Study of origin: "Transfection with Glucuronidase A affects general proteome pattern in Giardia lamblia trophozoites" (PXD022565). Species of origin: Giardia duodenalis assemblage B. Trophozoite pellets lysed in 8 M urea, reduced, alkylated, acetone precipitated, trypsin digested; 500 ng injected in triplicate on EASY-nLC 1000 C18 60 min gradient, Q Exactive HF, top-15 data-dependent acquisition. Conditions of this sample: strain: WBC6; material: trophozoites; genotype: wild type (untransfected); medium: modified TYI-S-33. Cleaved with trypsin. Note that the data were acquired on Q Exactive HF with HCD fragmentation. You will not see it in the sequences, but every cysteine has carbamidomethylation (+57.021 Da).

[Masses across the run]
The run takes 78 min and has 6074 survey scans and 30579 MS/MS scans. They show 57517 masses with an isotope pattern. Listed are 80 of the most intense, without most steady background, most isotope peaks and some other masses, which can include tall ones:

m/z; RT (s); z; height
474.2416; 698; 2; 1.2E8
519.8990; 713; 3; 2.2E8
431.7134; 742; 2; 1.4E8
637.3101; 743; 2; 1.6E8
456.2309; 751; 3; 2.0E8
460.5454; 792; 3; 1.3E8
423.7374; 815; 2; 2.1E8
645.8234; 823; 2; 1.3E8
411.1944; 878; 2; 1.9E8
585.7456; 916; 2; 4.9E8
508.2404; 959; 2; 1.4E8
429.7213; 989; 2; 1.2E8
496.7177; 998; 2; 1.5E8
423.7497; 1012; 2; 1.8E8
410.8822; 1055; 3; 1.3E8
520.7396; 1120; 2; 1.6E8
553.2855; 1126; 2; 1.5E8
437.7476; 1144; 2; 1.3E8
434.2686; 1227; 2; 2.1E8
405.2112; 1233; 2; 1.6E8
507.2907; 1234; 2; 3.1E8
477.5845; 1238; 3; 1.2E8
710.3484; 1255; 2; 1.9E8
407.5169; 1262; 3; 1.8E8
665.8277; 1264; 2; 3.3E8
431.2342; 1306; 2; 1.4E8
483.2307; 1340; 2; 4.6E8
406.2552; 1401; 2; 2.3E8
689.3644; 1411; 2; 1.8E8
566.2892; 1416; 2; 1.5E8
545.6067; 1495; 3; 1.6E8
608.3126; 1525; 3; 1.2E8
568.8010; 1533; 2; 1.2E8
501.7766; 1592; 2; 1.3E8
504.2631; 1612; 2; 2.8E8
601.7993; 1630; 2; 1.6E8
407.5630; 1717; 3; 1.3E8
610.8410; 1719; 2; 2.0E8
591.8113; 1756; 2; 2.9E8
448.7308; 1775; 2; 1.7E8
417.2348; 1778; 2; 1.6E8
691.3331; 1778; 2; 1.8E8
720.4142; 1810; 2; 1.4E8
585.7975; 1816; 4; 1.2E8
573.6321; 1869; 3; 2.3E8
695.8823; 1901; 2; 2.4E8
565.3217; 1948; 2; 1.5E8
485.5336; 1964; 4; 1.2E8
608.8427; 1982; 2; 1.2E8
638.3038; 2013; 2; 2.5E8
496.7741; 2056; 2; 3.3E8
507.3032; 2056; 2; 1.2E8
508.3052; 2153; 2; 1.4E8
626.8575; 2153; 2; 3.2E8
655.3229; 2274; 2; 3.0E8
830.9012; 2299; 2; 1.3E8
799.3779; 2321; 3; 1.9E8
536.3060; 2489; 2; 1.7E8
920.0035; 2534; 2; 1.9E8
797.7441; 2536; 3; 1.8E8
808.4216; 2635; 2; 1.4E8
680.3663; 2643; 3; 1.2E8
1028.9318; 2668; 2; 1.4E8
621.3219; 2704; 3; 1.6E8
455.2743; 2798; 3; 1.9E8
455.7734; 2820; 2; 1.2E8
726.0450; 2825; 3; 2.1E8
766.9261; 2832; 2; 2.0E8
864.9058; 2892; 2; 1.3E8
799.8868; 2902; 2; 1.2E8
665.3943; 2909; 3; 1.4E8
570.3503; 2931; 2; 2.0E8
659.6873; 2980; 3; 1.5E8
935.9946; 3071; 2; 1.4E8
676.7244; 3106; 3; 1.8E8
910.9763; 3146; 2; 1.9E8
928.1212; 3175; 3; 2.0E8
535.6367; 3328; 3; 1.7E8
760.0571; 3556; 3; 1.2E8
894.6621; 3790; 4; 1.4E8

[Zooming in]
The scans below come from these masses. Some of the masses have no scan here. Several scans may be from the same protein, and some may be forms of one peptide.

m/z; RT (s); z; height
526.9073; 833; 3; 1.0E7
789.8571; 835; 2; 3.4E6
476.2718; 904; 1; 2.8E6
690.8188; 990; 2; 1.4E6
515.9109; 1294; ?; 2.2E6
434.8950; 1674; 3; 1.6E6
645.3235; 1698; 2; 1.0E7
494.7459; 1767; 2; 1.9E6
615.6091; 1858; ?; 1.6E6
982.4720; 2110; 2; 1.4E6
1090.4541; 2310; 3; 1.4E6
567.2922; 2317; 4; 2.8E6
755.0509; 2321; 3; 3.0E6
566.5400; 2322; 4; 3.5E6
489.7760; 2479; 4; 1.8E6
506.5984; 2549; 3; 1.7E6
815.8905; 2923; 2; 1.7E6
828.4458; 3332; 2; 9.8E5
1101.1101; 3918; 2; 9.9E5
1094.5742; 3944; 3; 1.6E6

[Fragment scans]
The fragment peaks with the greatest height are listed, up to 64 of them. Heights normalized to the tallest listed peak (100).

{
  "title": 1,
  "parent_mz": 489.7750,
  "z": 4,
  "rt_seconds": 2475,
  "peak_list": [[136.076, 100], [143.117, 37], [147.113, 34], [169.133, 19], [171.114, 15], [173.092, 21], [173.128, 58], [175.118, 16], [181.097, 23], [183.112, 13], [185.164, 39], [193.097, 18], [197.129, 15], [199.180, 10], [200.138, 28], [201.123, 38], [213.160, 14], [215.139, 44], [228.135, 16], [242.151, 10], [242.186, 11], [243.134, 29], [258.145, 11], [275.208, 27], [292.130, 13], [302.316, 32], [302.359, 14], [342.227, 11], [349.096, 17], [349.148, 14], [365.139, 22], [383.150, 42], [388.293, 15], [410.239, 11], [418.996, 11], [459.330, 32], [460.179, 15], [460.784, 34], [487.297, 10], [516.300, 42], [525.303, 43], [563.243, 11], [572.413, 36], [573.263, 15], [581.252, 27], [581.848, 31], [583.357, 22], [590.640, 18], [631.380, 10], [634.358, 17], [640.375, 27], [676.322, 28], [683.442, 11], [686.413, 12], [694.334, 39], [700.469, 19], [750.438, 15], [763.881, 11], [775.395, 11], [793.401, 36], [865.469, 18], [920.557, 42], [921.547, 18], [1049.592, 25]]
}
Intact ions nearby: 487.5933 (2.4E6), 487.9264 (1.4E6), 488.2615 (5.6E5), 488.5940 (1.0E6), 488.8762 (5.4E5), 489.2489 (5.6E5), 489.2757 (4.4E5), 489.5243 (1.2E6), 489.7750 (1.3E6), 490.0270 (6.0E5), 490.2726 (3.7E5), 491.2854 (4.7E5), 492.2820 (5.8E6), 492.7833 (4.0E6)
Proposed sequence: NMHPTIVIEGYQLALKK as its M+1 isotope - 0.99
Interpreted peaks: 136.076 imm Y, 147.113 y1, 185.164 int IV-CO, 197.129 int TI-H2O, 213.160 int IV, 215.139 int TI, 242.151 int QL, 242.186 int LK, 243.134 int IE, 275.208 y2, 292.130 int YQ, 342.227 y6-NH3++, 349.148 int GYQ, 365.139 b3-H2O, 383.150 b3, 388.293 y3, 459.330 y4, 460.784 y8++, 516.300 y9-H2O++, 525.303 y9++, 563.243 b5-H2O, 572.413 y5, 581.252 b5, 581.848 y10++, 631.380 y11++, 676.322 b6-H2O, 683.442 y6-NH3, 694.334 b6, 700.469 y6, 775.395 b7-H2O, 793.401 b7, 920.557 y8, 1049.592 y9

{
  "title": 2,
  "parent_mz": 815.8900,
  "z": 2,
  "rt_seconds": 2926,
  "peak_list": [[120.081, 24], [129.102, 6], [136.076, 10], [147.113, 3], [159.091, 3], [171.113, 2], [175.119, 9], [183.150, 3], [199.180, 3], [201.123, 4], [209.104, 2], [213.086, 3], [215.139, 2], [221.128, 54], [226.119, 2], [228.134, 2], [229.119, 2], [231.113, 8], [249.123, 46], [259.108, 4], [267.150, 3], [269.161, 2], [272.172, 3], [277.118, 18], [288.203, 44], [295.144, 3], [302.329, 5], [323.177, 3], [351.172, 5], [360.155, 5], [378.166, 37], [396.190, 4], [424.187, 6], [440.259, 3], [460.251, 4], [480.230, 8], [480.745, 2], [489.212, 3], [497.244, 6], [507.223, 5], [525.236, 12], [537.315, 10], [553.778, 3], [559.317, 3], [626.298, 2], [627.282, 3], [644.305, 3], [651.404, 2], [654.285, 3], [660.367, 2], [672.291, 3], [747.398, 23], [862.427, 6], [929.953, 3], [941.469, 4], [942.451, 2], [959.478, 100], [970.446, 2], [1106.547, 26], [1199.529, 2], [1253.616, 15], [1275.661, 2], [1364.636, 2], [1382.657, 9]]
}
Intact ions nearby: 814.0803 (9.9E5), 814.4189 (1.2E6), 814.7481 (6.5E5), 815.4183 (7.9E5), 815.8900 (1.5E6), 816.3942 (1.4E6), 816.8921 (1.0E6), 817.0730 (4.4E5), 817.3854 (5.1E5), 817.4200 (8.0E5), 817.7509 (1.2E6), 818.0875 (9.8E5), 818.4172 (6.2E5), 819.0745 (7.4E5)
Proposed sequence: TFEFFPDSTVGDLR - 0.99
Interpreted peaks: 120.081 imm F, 175.119 y1, 201.123 int TV, 213.086 int PD, 221.128 a2, 229.119 int DL, 231.113 b2-H2O, 249.123 b2, 259.108 int FE-H2O, 267.150 int FF-CO, 277.118 int FE, 288.203 y2, 295.144 int FF, 360.155 b3-H2O, 378.166 b3, 424.187 int FEF, 460.251 y4, 507.223 b4-H2O, 525.236 b4, 553.778 y10++, 559.317 y5, 660.367 y6, 747.398 y7, 862.427 y8, 941.469 y9-H2O, 942.451 y9-NH3, 959.478 y9, 1106.547 y10, 1253.616 y11, 1364.636 y12-H2O, 1382.657 y12

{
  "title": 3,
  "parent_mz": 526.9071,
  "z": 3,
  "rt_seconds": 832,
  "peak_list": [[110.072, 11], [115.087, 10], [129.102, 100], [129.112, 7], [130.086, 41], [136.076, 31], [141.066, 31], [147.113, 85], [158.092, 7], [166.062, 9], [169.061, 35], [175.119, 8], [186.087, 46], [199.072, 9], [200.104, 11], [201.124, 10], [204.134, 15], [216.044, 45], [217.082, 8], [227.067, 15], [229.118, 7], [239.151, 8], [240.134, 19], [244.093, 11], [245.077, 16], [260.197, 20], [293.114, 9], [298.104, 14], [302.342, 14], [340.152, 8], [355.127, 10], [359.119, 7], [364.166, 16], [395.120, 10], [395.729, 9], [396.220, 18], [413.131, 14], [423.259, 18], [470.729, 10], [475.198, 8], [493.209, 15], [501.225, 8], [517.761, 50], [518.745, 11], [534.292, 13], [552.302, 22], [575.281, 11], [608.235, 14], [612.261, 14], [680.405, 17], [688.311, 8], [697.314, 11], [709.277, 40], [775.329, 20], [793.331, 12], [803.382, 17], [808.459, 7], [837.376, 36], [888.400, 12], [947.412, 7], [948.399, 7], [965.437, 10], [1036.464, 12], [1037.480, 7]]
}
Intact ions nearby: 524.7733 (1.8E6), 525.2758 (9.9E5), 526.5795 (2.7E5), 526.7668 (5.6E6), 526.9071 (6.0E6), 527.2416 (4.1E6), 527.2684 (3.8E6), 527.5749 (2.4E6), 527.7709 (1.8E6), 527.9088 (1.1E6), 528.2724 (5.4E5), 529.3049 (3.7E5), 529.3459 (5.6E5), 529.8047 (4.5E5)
Proposed sequence: ANEDLAQKTDECGK - 0.99
Interpreted peaks: 129.102 y1-H2O, 130.086 y1-NH3, 147.113 y1, 158.092 a2, 169.061 b2-NH3, 186.087 b2, 204.134 y2, 298.104 b3-NH3, 359.119 int NED, 364.166 y3, 413.131 b4-NH3, 475.198 y4-H2O, 493.209 y4, 518.745 y9++, 575.281 y10++, 608.235 y5, 688.311 y12-H2O++, 697.314 y12++, 709.277 y6, 837.376 y7, 965.437 y8, 1036.464 y9

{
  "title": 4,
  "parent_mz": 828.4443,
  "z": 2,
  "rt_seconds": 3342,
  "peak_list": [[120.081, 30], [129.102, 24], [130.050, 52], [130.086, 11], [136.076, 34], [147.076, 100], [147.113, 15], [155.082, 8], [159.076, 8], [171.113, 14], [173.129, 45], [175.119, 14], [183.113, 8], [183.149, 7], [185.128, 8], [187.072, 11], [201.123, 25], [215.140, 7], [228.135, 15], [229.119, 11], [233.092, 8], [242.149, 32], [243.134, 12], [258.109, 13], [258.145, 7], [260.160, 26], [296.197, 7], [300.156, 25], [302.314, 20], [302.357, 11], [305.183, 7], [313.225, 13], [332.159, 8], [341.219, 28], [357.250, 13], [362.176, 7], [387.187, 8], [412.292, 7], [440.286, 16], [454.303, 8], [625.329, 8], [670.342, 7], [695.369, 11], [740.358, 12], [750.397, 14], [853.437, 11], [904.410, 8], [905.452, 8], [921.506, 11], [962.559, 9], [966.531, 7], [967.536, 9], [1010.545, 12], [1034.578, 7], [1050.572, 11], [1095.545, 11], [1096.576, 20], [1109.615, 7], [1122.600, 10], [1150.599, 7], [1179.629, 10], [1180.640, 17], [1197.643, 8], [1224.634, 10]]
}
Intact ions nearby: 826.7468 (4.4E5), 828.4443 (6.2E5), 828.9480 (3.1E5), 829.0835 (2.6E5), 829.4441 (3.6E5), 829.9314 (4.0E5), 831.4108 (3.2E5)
Proposed sequence: AGIVVLDDNLSALDLQ - 0.90
Interpreted peaks: 130.050 y1-NH3, 147.076 y1, 242.149 b3, 243.134 y2-NH3, 260.160 y2, 300.156 int ALD, 313.225 a4, 341.219 b4, 387.187 int SALD, 412.292 a5, 440.286 b5, 1010.545 b10, 1150.599 b12-H2O

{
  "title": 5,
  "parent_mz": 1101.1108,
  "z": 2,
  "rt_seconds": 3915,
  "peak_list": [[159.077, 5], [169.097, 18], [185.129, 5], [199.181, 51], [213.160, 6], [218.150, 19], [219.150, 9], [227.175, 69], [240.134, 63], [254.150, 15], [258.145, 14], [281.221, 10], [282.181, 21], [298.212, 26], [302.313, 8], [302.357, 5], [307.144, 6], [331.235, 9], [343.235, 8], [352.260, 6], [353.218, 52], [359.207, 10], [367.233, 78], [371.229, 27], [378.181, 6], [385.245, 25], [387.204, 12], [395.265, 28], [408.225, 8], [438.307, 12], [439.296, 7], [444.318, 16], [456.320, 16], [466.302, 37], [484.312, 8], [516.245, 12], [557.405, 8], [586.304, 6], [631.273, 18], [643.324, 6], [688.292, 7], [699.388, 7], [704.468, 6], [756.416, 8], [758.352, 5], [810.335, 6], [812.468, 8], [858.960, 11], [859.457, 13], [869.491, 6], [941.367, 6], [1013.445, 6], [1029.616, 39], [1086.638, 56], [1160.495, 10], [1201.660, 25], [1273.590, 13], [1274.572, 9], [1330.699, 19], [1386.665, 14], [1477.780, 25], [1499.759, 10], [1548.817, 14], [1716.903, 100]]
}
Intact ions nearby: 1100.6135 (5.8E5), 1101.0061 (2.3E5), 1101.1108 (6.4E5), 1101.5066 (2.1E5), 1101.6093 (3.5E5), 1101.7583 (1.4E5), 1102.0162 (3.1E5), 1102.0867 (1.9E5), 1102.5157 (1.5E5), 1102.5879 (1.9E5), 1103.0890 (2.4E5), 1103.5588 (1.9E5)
Proposed sequence: LIASVPAAFEDGPPMFILIAK as its M+1 isotope - 0.99
Interpreted peaks: 159.077 int AS, 169.097 int PA, 185.129 int IA, 199.181 a2, 218.150 y2, 227.175 b2, 240.134 int PAA, 258.145 int ASV, 298.212 b3, 331.235 y3, 367.233 b4-H2O, 371.229 int IASV, 385.245 b4, 387.204 int PAAF, 444.318 y4, 456.320 a5, 466.302 b5-H2O, 484.312 b5, 516.245 int PAAFE, 557.405 y5, 586.304 int PPMFI, 631.273 int PAAFED, 699.388 int PPMFIL, 704.468 y6, 858.960 y16++, 859.457 y16++ 13C, 1029.616 y9, 1086.638 y10, 1201.660 y11, 1330.699 y12, 1477.780 y13, 1548.817 y14, 1716.903 y16

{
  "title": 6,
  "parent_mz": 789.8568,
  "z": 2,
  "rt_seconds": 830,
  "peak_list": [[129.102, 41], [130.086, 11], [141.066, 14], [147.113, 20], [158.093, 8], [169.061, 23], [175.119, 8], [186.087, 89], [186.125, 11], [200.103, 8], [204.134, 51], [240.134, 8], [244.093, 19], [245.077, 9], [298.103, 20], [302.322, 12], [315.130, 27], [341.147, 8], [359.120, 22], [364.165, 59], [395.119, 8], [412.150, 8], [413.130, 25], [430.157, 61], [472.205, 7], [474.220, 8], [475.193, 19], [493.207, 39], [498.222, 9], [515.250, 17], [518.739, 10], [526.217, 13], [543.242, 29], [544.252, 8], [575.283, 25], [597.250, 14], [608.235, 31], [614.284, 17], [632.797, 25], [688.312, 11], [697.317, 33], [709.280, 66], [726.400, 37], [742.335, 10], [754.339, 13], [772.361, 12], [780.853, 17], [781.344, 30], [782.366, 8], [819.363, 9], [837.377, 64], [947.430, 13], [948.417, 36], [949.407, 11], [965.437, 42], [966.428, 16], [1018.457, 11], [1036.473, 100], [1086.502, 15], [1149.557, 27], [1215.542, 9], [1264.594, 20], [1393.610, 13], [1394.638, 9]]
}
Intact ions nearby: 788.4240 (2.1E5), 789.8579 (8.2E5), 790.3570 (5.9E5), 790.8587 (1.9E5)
Same neutral mass as scan 3, in a different charge state and at about the same time. The peaks in common include that scan's y5, y6, y7, y8, y9, y9++, y10++ and y12++.
Proposed sequence: ANEDLAQKTDECGK - 0.99
Interpreted peaks: 129.102 y1-H2O, 130.086 y1-NH3, 147.113 y1, 158.093 a2, 169.061 b2-NH3, 186.087 b2, 186.125 y2-H2O, 200.103 int AQ, 204.134 y2, 244.093 int NE, 245.077 int ED, 298.103 b3-NH3, 315.130 b3, 359.120 int NED, 364.165 y3, 412.150 b4-H2O, 413.130 b4-NH3, 430.157 b4, 472.205 int NEDL, 474.220 y8-H2O++, 475.193 y4-H2O, 493.207 y4, 515.250 a5, 518.739 y9++, 526.217 b5-NH3, 543.242 b5, 575.283 y10++, 597.250 b6-NH3, 608.235 y5, 614.284 b6, 632.797 y11++, 688.312 y12-H2O++, 697.317 y12++, 709.280 y6, 742.335 b7, 754.339 y13++, 780.853 precursor-H2O++, 781.344 precursor-NH3++, 819.363 y7-H2O, 837.377 y7, 947.430 y8-H2O, 948.417 y8-NH3, 965.437 y8, 1018.457 y9-H2O, 1036.473 y9, 1086.502 b10, 1149.557 y10, 1215.542 b11, 1264.594 y11

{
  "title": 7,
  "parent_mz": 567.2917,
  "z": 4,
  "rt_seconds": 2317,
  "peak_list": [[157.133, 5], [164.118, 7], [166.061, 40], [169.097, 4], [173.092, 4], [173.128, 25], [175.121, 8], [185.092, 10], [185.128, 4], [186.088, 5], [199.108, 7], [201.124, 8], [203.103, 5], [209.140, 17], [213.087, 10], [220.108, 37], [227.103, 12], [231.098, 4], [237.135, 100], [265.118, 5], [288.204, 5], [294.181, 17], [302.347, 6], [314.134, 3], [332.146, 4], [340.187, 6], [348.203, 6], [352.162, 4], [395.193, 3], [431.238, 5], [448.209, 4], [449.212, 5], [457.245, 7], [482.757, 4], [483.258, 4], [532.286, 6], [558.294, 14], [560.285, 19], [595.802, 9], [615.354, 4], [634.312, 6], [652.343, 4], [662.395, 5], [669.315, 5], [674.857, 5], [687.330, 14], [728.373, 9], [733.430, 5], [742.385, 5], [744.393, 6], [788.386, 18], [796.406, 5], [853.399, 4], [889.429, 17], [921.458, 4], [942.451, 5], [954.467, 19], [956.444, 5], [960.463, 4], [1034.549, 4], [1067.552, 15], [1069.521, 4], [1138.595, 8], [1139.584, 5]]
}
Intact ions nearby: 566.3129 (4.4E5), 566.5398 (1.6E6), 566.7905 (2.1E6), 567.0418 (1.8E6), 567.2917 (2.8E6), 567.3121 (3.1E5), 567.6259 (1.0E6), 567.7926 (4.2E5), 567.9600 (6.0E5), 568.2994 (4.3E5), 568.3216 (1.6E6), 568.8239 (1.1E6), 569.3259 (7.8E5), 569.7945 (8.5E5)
Proposed sequence: VHPDPLHPAPELATTETYFK as its M+3 isotope - 0.99
Interpreted peaks: 209.140 a2, 237.135 b2, 294.181 y2, 314.134 int TTE-H2O, 332.146 int TTE, 340.187 int PEL, 348.203 int PLH, 395.193 int PAPE, 449.212 b4, 457.245 y3, 482.757 b9++, 483.258 b9++ 13C, 558.294 y4, 560.285 int PDPLH, 595.802 b11++, 652.343 b12++, 669.315 y5-H2O, 687.330 y5, 788.386 y6, 796.406 b7, 889.429 y7, 942.451 y8-H2O, 960.463 y8

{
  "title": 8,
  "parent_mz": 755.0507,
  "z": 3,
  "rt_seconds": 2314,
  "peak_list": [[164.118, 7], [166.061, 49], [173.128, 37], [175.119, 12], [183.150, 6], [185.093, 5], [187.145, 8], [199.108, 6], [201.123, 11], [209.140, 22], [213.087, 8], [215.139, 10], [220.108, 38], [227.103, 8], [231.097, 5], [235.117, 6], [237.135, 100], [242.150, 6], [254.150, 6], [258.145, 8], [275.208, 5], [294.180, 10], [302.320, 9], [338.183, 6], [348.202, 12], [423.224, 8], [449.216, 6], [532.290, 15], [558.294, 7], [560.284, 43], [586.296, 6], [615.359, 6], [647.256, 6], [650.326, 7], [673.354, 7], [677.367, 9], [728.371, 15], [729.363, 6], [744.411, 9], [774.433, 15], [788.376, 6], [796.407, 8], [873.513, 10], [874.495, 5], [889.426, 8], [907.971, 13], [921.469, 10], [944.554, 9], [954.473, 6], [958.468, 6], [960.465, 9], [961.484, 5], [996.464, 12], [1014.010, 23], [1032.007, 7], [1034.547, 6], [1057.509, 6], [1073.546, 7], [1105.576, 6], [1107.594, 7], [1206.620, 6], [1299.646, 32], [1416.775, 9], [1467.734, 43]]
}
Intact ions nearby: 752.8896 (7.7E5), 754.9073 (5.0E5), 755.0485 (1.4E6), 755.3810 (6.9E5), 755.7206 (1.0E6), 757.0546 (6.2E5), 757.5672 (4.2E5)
Proposed sequence: VHPDPLHPAPELATTETYFK - 0.99
Interpreted peaks: 209.140 a2, 237.135 b2, 294.180 y2, 348.202 int PLH, 423.224 int PDPL, 449.216 b4, 558.294 y4, 560.284 int PDPLH, 650.326 y11++, 788.376 y6, 796.407 b7, 889.426 y7, 907.971 y16++, 960.465 y8, 1014.010 y18++, 1073.546 y9, 1299.646 y11, 1467.734 y13

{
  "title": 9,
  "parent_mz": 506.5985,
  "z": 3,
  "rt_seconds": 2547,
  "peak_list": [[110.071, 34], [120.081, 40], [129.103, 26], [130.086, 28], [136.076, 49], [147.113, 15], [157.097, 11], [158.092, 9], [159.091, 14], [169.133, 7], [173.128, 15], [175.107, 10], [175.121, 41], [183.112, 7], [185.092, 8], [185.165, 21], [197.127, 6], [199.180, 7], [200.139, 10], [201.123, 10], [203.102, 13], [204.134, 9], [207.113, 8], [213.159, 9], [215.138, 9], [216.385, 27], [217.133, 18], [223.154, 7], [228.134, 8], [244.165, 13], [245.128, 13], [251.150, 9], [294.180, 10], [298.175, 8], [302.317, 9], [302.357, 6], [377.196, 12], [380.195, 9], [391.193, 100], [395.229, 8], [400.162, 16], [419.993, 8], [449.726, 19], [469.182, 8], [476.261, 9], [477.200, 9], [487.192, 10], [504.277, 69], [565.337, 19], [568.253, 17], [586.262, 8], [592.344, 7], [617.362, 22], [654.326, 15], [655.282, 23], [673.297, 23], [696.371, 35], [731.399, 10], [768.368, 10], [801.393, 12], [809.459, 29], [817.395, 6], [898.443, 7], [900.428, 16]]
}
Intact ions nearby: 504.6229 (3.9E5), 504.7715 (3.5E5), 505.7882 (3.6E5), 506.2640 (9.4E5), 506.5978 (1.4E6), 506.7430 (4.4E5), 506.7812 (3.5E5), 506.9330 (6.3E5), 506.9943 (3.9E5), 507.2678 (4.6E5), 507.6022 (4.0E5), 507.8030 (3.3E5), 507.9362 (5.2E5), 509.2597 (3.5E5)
Proposed sequence: DFHSVSLNLLSER as its M+1 isotope - 0.90
Interpreted peaks: 110.071 imm H, 120.081 imm F, 158.092 y1-NH3, 173.128 int SL-CO, 175.121 y1, 183.112 int SL-H2O, 200.139 int LN-CO, 201.123 int SL, 228.134 int LN, 391.193 y3, 400.162 b3, 469.182 b4-H2O, 487.192 b4, 504.277 y4, 568.253 b5-H2O, 586.262 b5, 617.362 y5, 655.282 b6-H2O, 673.297 b6, 731.399 y6, 768.368 b7-H2O, 900.428 b8

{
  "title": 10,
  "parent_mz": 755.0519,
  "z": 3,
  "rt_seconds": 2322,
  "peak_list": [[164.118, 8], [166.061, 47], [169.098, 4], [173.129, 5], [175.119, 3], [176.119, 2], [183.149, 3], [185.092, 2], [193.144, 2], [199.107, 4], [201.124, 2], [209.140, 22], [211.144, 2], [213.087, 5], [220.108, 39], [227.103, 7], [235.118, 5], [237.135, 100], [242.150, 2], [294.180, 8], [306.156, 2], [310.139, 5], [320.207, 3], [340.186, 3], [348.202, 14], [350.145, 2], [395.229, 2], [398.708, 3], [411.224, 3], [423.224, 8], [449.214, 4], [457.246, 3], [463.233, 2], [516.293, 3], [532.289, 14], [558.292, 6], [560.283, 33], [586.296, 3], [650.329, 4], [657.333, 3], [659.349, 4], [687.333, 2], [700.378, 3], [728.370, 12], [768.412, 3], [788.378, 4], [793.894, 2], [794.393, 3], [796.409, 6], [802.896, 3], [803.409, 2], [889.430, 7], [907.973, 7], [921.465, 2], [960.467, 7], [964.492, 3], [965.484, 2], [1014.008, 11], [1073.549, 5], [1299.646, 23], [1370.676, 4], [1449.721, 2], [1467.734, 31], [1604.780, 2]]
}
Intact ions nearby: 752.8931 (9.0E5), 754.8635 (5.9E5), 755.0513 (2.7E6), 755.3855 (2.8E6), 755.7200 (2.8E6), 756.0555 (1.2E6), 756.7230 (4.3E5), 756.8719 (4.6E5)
The same precursor as scan 8 and at about the same time. Recurring here: scan 8's y7, y8, y9, y11, y11++, y13, y16++ and y18++.
Proposed sequence: VHPDPLHPAPELATTETYFK - 0.99
Interpreted peaks: 169.098 int PA, 183.149 int PL-CO, 185.092 int PD-CO, 199.107 int PE-CO, 209.140 a2, 211.144 int PL, 213.087 int PD, 227.103 int PE, 235.118 int HP, 237.135 b2, 294.180 y2, 306.156 int HPA, 310.139 int PDP, 340.186 int PEL, 348.202 int PLH, 350.145 int HPD, 398.708 b7++, 411.224 int APEL, 423.224 int PDPL, 449.214 b4, 457.246 y3, 463.233 int DPLH, 516.293 int PLHPA, 558.292 y4, 560.283 int PDPLH, 650.329 y11++, 657.333 int PDPLHP, 659.349 b6, 687.333 y5, 768.412 a7, 788.378 y6, 793.894 y14-H2O++, 794.393 y14-NH3++, 796.409 b7, 802.896 y14++, 889.430 y7, 907.973 y16++, 960.467 y8, 964.492 b9, 965.484 y17++, 1014.008 y18++, 1073.549 y9, 1299.646 y11, 1370.676 y12, 1449.721 y13-H2O, 1467.734 y13, 1604.780 y14

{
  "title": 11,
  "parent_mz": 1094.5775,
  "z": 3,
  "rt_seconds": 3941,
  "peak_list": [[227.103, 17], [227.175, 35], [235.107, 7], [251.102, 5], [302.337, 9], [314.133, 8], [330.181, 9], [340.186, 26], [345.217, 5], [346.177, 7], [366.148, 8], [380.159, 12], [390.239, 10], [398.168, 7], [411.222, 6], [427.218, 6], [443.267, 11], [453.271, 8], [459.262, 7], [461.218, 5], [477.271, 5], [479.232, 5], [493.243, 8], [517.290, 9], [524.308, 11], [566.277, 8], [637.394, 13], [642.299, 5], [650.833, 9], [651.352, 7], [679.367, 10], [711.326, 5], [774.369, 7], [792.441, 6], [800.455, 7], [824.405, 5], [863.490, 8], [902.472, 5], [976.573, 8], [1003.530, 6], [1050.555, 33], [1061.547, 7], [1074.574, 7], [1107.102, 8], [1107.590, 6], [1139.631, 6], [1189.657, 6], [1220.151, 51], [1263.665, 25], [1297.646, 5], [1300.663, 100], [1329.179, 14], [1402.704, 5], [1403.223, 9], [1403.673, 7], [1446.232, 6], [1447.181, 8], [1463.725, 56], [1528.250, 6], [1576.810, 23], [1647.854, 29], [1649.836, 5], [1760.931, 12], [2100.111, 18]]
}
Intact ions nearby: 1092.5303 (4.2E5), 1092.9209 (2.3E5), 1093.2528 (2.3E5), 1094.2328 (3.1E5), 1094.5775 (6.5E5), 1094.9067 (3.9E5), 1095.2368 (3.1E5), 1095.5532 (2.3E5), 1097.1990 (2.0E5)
Proposed sequence: ILYSFMSPELPELLALYPEATKQEGWVR as its M+1 isotope - 0.99
Interpreted peaks: 227.103 int PE, 227.175 b2, 235.107 int SF, 251.102 int YS, 314.133 int SPE, 340.186 int PEL, 366.148 int SFM, 380.159 int YSF-H2O, 390.239 b3, 398.168 int YSF, 427.218 int SPEL, 453.271 int LPEL, 459.262 b4-H2O, 477.271 b4, 517.290 y4, 524.308 int PELLA, 566.277 int PELPE, 637.394 int PELLAL, 650.833 y11++, 679.367 int PELPEL, 824.405 b7-H2O, 1003.530 y8, 1050.555 y18++, 1074.574 y9, 1107.102 y19++, 1220.151 y21++, 1263.665 y22++, 1300.663 y11, 1329.179 y23++, 1446.232 y25++, 1463.725 y12, 1576.810 y13, 1647.854 y14, 1760.931 y15, 2100.111 y18

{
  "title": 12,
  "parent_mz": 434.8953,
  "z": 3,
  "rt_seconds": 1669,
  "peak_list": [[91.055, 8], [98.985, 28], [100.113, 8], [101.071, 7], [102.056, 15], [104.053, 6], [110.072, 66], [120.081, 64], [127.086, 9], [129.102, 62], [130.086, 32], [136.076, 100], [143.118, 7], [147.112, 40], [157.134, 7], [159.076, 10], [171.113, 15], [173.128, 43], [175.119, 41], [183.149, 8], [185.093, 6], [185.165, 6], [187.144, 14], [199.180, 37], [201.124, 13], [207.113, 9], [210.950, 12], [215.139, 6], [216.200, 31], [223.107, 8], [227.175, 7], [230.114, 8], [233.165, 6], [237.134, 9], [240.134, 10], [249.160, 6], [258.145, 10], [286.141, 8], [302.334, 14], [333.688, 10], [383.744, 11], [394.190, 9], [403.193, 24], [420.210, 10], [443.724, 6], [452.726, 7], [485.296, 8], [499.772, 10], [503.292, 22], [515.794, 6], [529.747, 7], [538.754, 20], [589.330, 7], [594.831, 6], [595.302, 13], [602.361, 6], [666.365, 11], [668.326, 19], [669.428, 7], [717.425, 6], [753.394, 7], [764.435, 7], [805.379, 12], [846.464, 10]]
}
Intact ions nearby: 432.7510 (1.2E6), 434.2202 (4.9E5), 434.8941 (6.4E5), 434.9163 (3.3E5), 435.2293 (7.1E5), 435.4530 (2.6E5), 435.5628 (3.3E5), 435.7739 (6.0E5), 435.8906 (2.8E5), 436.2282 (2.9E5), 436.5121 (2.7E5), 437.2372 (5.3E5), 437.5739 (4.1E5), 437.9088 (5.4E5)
Proposed sequence: LLGDVHSFSAEK - 0.99
Interpreted peaks: 102.056 imm E, 110.072 imm H, 120.081 imm F, 129.102 y1-H2O, 130.086 y1-NH3, 147.112 y1, 199.180 a2, 227.175 b2, 258.145 y2-H2O, 286.141 int LGD, 394.190 y7-H2O++, 403.193 y7++, 443.724 y8-H2O++, 452.726 y8++, 529.747 y10-H2O++, 538.754 y10++, 595.302 y11++, 668.326 y6, 805.379 y7

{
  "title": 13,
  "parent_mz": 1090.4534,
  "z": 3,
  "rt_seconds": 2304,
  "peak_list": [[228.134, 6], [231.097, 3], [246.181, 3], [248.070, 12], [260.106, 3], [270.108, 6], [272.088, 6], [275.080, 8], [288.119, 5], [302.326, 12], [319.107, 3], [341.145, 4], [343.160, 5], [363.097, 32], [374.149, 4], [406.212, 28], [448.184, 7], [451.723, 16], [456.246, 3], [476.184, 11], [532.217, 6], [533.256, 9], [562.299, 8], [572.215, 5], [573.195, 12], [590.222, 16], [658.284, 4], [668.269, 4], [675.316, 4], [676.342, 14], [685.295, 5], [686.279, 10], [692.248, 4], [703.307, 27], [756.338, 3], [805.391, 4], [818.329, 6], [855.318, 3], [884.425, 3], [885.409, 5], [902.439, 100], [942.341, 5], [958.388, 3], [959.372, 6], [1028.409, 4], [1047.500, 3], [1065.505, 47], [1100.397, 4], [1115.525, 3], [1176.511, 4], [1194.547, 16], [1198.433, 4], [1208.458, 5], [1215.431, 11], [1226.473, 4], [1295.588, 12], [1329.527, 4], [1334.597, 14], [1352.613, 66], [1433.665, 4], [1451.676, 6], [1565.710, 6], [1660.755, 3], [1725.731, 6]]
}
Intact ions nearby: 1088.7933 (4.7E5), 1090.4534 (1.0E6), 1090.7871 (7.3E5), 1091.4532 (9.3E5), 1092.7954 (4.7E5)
Proposed sequence: SCDLNIDGTSYCSACNVGTEYPENGVCVK - 0.99
Interpreted peaks: 228.134 int LN, 231.097 int TE, 246.181 y2, 248.070 b2, 260.106 int VC, 270.108 int GTE-H2O, 275.080 int CN, 288.119 int GTE, 319.107 int CSA, 341.145 int PEN, 343.160 int DLN, 363.097 b3, 374.149 int CNV, 406.212 y3, 448.184 a4, 451.723 y8++, 456.246 int DLNI, 476.184 b4, 533.256 y9++, 562.299 y5, 572.215 b5-H2O, 573.195 b5-NH3, 590.222 b5, 675.316 a6, 676.342 y6, 685.295 b6-H2O, 686.279 b6-NH3, 703.307 b6, 805.391 y7, 818.329 b7, 884.425 y8-H2O, 885.409 y8-NH3, 902.439 y8, 958.388 b9-H2O, 959.372 b9-NH3, 1047.500 y9-H2O, 1065.505 y9, 1194.547 y10, 1295.588 y11, 1334.597 y12-H2O, 1352.613 y12, 1433.665 y13-H2O, 1451.676 y13, 1565.710 y14, 1725.731 y15

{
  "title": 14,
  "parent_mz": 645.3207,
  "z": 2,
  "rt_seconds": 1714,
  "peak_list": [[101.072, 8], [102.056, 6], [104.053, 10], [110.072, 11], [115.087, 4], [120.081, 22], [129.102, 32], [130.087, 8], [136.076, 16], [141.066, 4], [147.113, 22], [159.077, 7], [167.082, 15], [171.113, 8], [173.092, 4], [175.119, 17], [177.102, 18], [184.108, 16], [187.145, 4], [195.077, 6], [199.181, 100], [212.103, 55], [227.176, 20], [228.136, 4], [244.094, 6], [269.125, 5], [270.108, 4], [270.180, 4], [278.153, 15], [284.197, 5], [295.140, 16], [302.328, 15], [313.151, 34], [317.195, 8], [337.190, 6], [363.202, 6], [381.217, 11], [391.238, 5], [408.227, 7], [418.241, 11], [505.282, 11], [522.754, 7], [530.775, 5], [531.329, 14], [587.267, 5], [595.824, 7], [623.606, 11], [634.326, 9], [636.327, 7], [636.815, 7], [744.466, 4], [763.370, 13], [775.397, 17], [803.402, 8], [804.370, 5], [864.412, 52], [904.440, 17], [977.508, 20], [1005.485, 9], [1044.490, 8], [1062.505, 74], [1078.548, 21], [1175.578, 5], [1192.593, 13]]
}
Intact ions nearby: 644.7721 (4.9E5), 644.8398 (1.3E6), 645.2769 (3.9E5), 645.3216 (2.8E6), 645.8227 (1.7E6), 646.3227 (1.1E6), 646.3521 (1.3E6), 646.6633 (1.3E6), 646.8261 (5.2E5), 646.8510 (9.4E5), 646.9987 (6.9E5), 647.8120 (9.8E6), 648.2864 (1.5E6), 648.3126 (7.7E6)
Proposed sequence: PNTITEENLMK - 0.90
Interpreted peaks: 102.056 imm E, 104.053 imm M, 129.102 y1-H2O, 130.087 y1-NH3, 147.113 y1, 184.108 a2, 195.077 b2-NH3, 212.103 b2, 278.153 y2, 295.140 b3-H2O, 313.151 b3, 391.238 y3, 408.227 b4-H2O, 505.282 y4, 530.775 y9-H2O++, 634.326 y5, 636.327 precursor-H2O++, 636.815 precursor-NH3++, 763.370 y6, 864.412 y7, 977.508 y8, 1078.548 y9, 1175.578 y10-NH3, 1192.593 y10

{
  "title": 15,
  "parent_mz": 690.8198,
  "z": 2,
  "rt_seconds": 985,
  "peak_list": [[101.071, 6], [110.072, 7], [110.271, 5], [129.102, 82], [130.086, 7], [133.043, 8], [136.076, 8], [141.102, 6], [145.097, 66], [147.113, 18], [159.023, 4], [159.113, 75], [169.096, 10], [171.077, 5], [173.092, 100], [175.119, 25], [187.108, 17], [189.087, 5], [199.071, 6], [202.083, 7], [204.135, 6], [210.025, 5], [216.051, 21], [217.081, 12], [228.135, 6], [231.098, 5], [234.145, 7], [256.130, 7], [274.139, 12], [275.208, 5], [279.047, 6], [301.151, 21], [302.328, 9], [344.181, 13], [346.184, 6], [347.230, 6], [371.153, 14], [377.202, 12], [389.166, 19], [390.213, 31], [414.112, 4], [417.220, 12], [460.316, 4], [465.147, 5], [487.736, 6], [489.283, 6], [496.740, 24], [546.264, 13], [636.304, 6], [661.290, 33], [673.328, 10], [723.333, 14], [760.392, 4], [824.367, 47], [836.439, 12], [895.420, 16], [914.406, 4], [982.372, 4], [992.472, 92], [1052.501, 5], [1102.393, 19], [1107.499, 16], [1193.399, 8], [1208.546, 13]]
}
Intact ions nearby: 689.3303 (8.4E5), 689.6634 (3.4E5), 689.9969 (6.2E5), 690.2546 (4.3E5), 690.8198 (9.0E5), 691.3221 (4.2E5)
Proposed sequence: TATDPATSCVTEK - 0.99
Interpreted peaks: 129.102 y1-H2O, 130.086 y1-NH3, 133.043 imm C(cam), 141.102 int PA-CO, 145.097 a2, 147.113 y1, 169.096 int PA, 171.077 int TS-H2O, 173.092 b2, 189.087 int TS, 199.071 int TD-H2O, 217.081 int TD, 231.098 int TE, 256.130 b3-H2O, 274.139 b3, 371.153 b4-H2O, 377.202 y3, 389.166 b4, 487.736 y9-H2O++, 496.740 y9++, 636.304 y5, 723.333 y6, 895.420 y8, 992.472 y9, 1107.499 y10, 1208.546 y11

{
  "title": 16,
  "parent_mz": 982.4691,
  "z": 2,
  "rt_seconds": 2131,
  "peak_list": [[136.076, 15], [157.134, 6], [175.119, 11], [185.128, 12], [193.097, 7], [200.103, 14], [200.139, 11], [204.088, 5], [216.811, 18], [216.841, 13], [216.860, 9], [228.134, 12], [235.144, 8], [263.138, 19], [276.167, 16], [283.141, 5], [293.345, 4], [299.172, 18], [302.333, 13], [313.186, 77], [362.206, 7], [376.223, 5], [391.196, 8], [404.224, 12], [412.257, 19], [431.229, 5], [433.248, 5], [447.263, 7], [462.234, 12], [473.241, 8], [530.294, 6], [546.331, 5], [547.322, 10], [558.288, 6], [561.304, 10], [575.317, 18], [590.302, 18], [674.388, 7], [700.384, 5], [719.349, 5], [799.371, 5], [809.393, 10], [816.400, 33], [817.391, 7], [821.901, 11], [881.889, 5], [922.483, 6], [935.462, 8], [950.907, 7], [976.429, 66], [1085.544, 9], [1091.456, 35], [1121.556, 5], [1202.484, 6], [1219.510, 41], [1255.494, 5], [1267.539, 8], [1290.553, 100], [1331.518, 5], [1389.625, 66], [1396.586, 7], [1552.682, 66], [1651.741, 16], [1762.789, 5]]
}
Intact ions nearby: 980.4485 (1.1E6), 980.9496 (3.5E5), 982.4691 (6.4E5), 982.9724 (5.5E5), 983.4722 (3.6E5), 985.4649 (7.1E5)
Proposed sequence: IAQVYVAQDCPEWQTR - 0.99
Interpreted peaks: 136.076 imm Y, 157.134 a2, 175.119 y1, 185.128 b2, 200.103 int AQ, 200.139 int QV-CO, 228.134 int QV, 235.144 int VY-CO, 263.138 int VY, 276.167 y2, 299.172 int AQV, 313.186 b3, 362.206 int VYV, 391.196 int QVY, 404.224 y3, 412.257 b4, 462.234 int AQVY, 547.322 a5, 558.288 b5-NH3, 575.317 b5, 590.302 y4, 674.388 b6, 719.349 y5, 799.371 y6-NH3, 816.400 y6, 881.889 y14-NH3++, 976.429 y7, 1091.456 y8, 1202.484 y9-NH3, 1219.510 y9, 1290.553 y10, 1389.625 y11, 1552.682 y12, 1651.741 y13, 1762.789 y14-NH3

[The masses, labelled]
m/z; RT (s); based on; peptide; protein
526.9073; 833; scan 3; ANEDLAQKTDECGK; Axoneme-associated protein GASP-180 (A0A132NZ22)
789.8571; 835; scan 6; ANEDLAQKTDECGK; Axoneme-associated protein GASP-180 (A0A132NZ22)
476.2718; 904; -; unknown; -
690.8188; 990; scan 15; TATDPATSCVTEK; -
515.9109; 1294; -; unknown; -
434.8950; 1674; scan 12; LLGDVHSFSAEK; -
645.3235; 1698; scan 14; PNTITEENLMK; -
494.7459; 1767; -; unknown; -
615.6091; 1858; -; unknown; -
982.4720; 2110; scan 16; IAQVYVAQDCPEWQTR; -
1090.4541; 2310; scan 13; SCDLNIDGTSYCSACNVGTEYPENGVCVK; -
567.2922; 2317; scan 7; VHPDPLHPAPELATTETYFK as its M+3 isotope; -
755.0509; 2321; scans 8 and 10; VHPDPLHPAPELATTETYFK; -
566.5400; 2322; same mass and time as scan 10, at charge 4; VHPDPLHPAPELATTETYFK; -
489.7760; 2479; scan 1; NMHPTIVIEGYQLALKK as its M+1 isotope; -
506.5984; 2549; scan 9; DFHSVSLNLLSER as its M+1 isotope; -
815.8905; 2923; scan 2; TFEFFPDSTVGDLR; -
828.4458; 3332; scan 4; AGIVVLDDNLSALDLQ; Axoneme-associated protein GASP-180 (A0A132NZ22)
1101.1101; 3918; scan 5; LIASVPAAFEDGPPMFILIAK as its M+1 isotope; -
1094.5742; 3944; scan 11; ILYSFMSPELPELLALYPEATKQEGWVR as its M+1 isotope; -

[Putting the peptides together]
- Scans 3, 4 and 6: 2 peptides of Axoneme-associated protein GASP-180 (QR46_0643, A0A132NZ22). These scans cover residues 1598-1611 and 1635-1650 of its 1650 residues.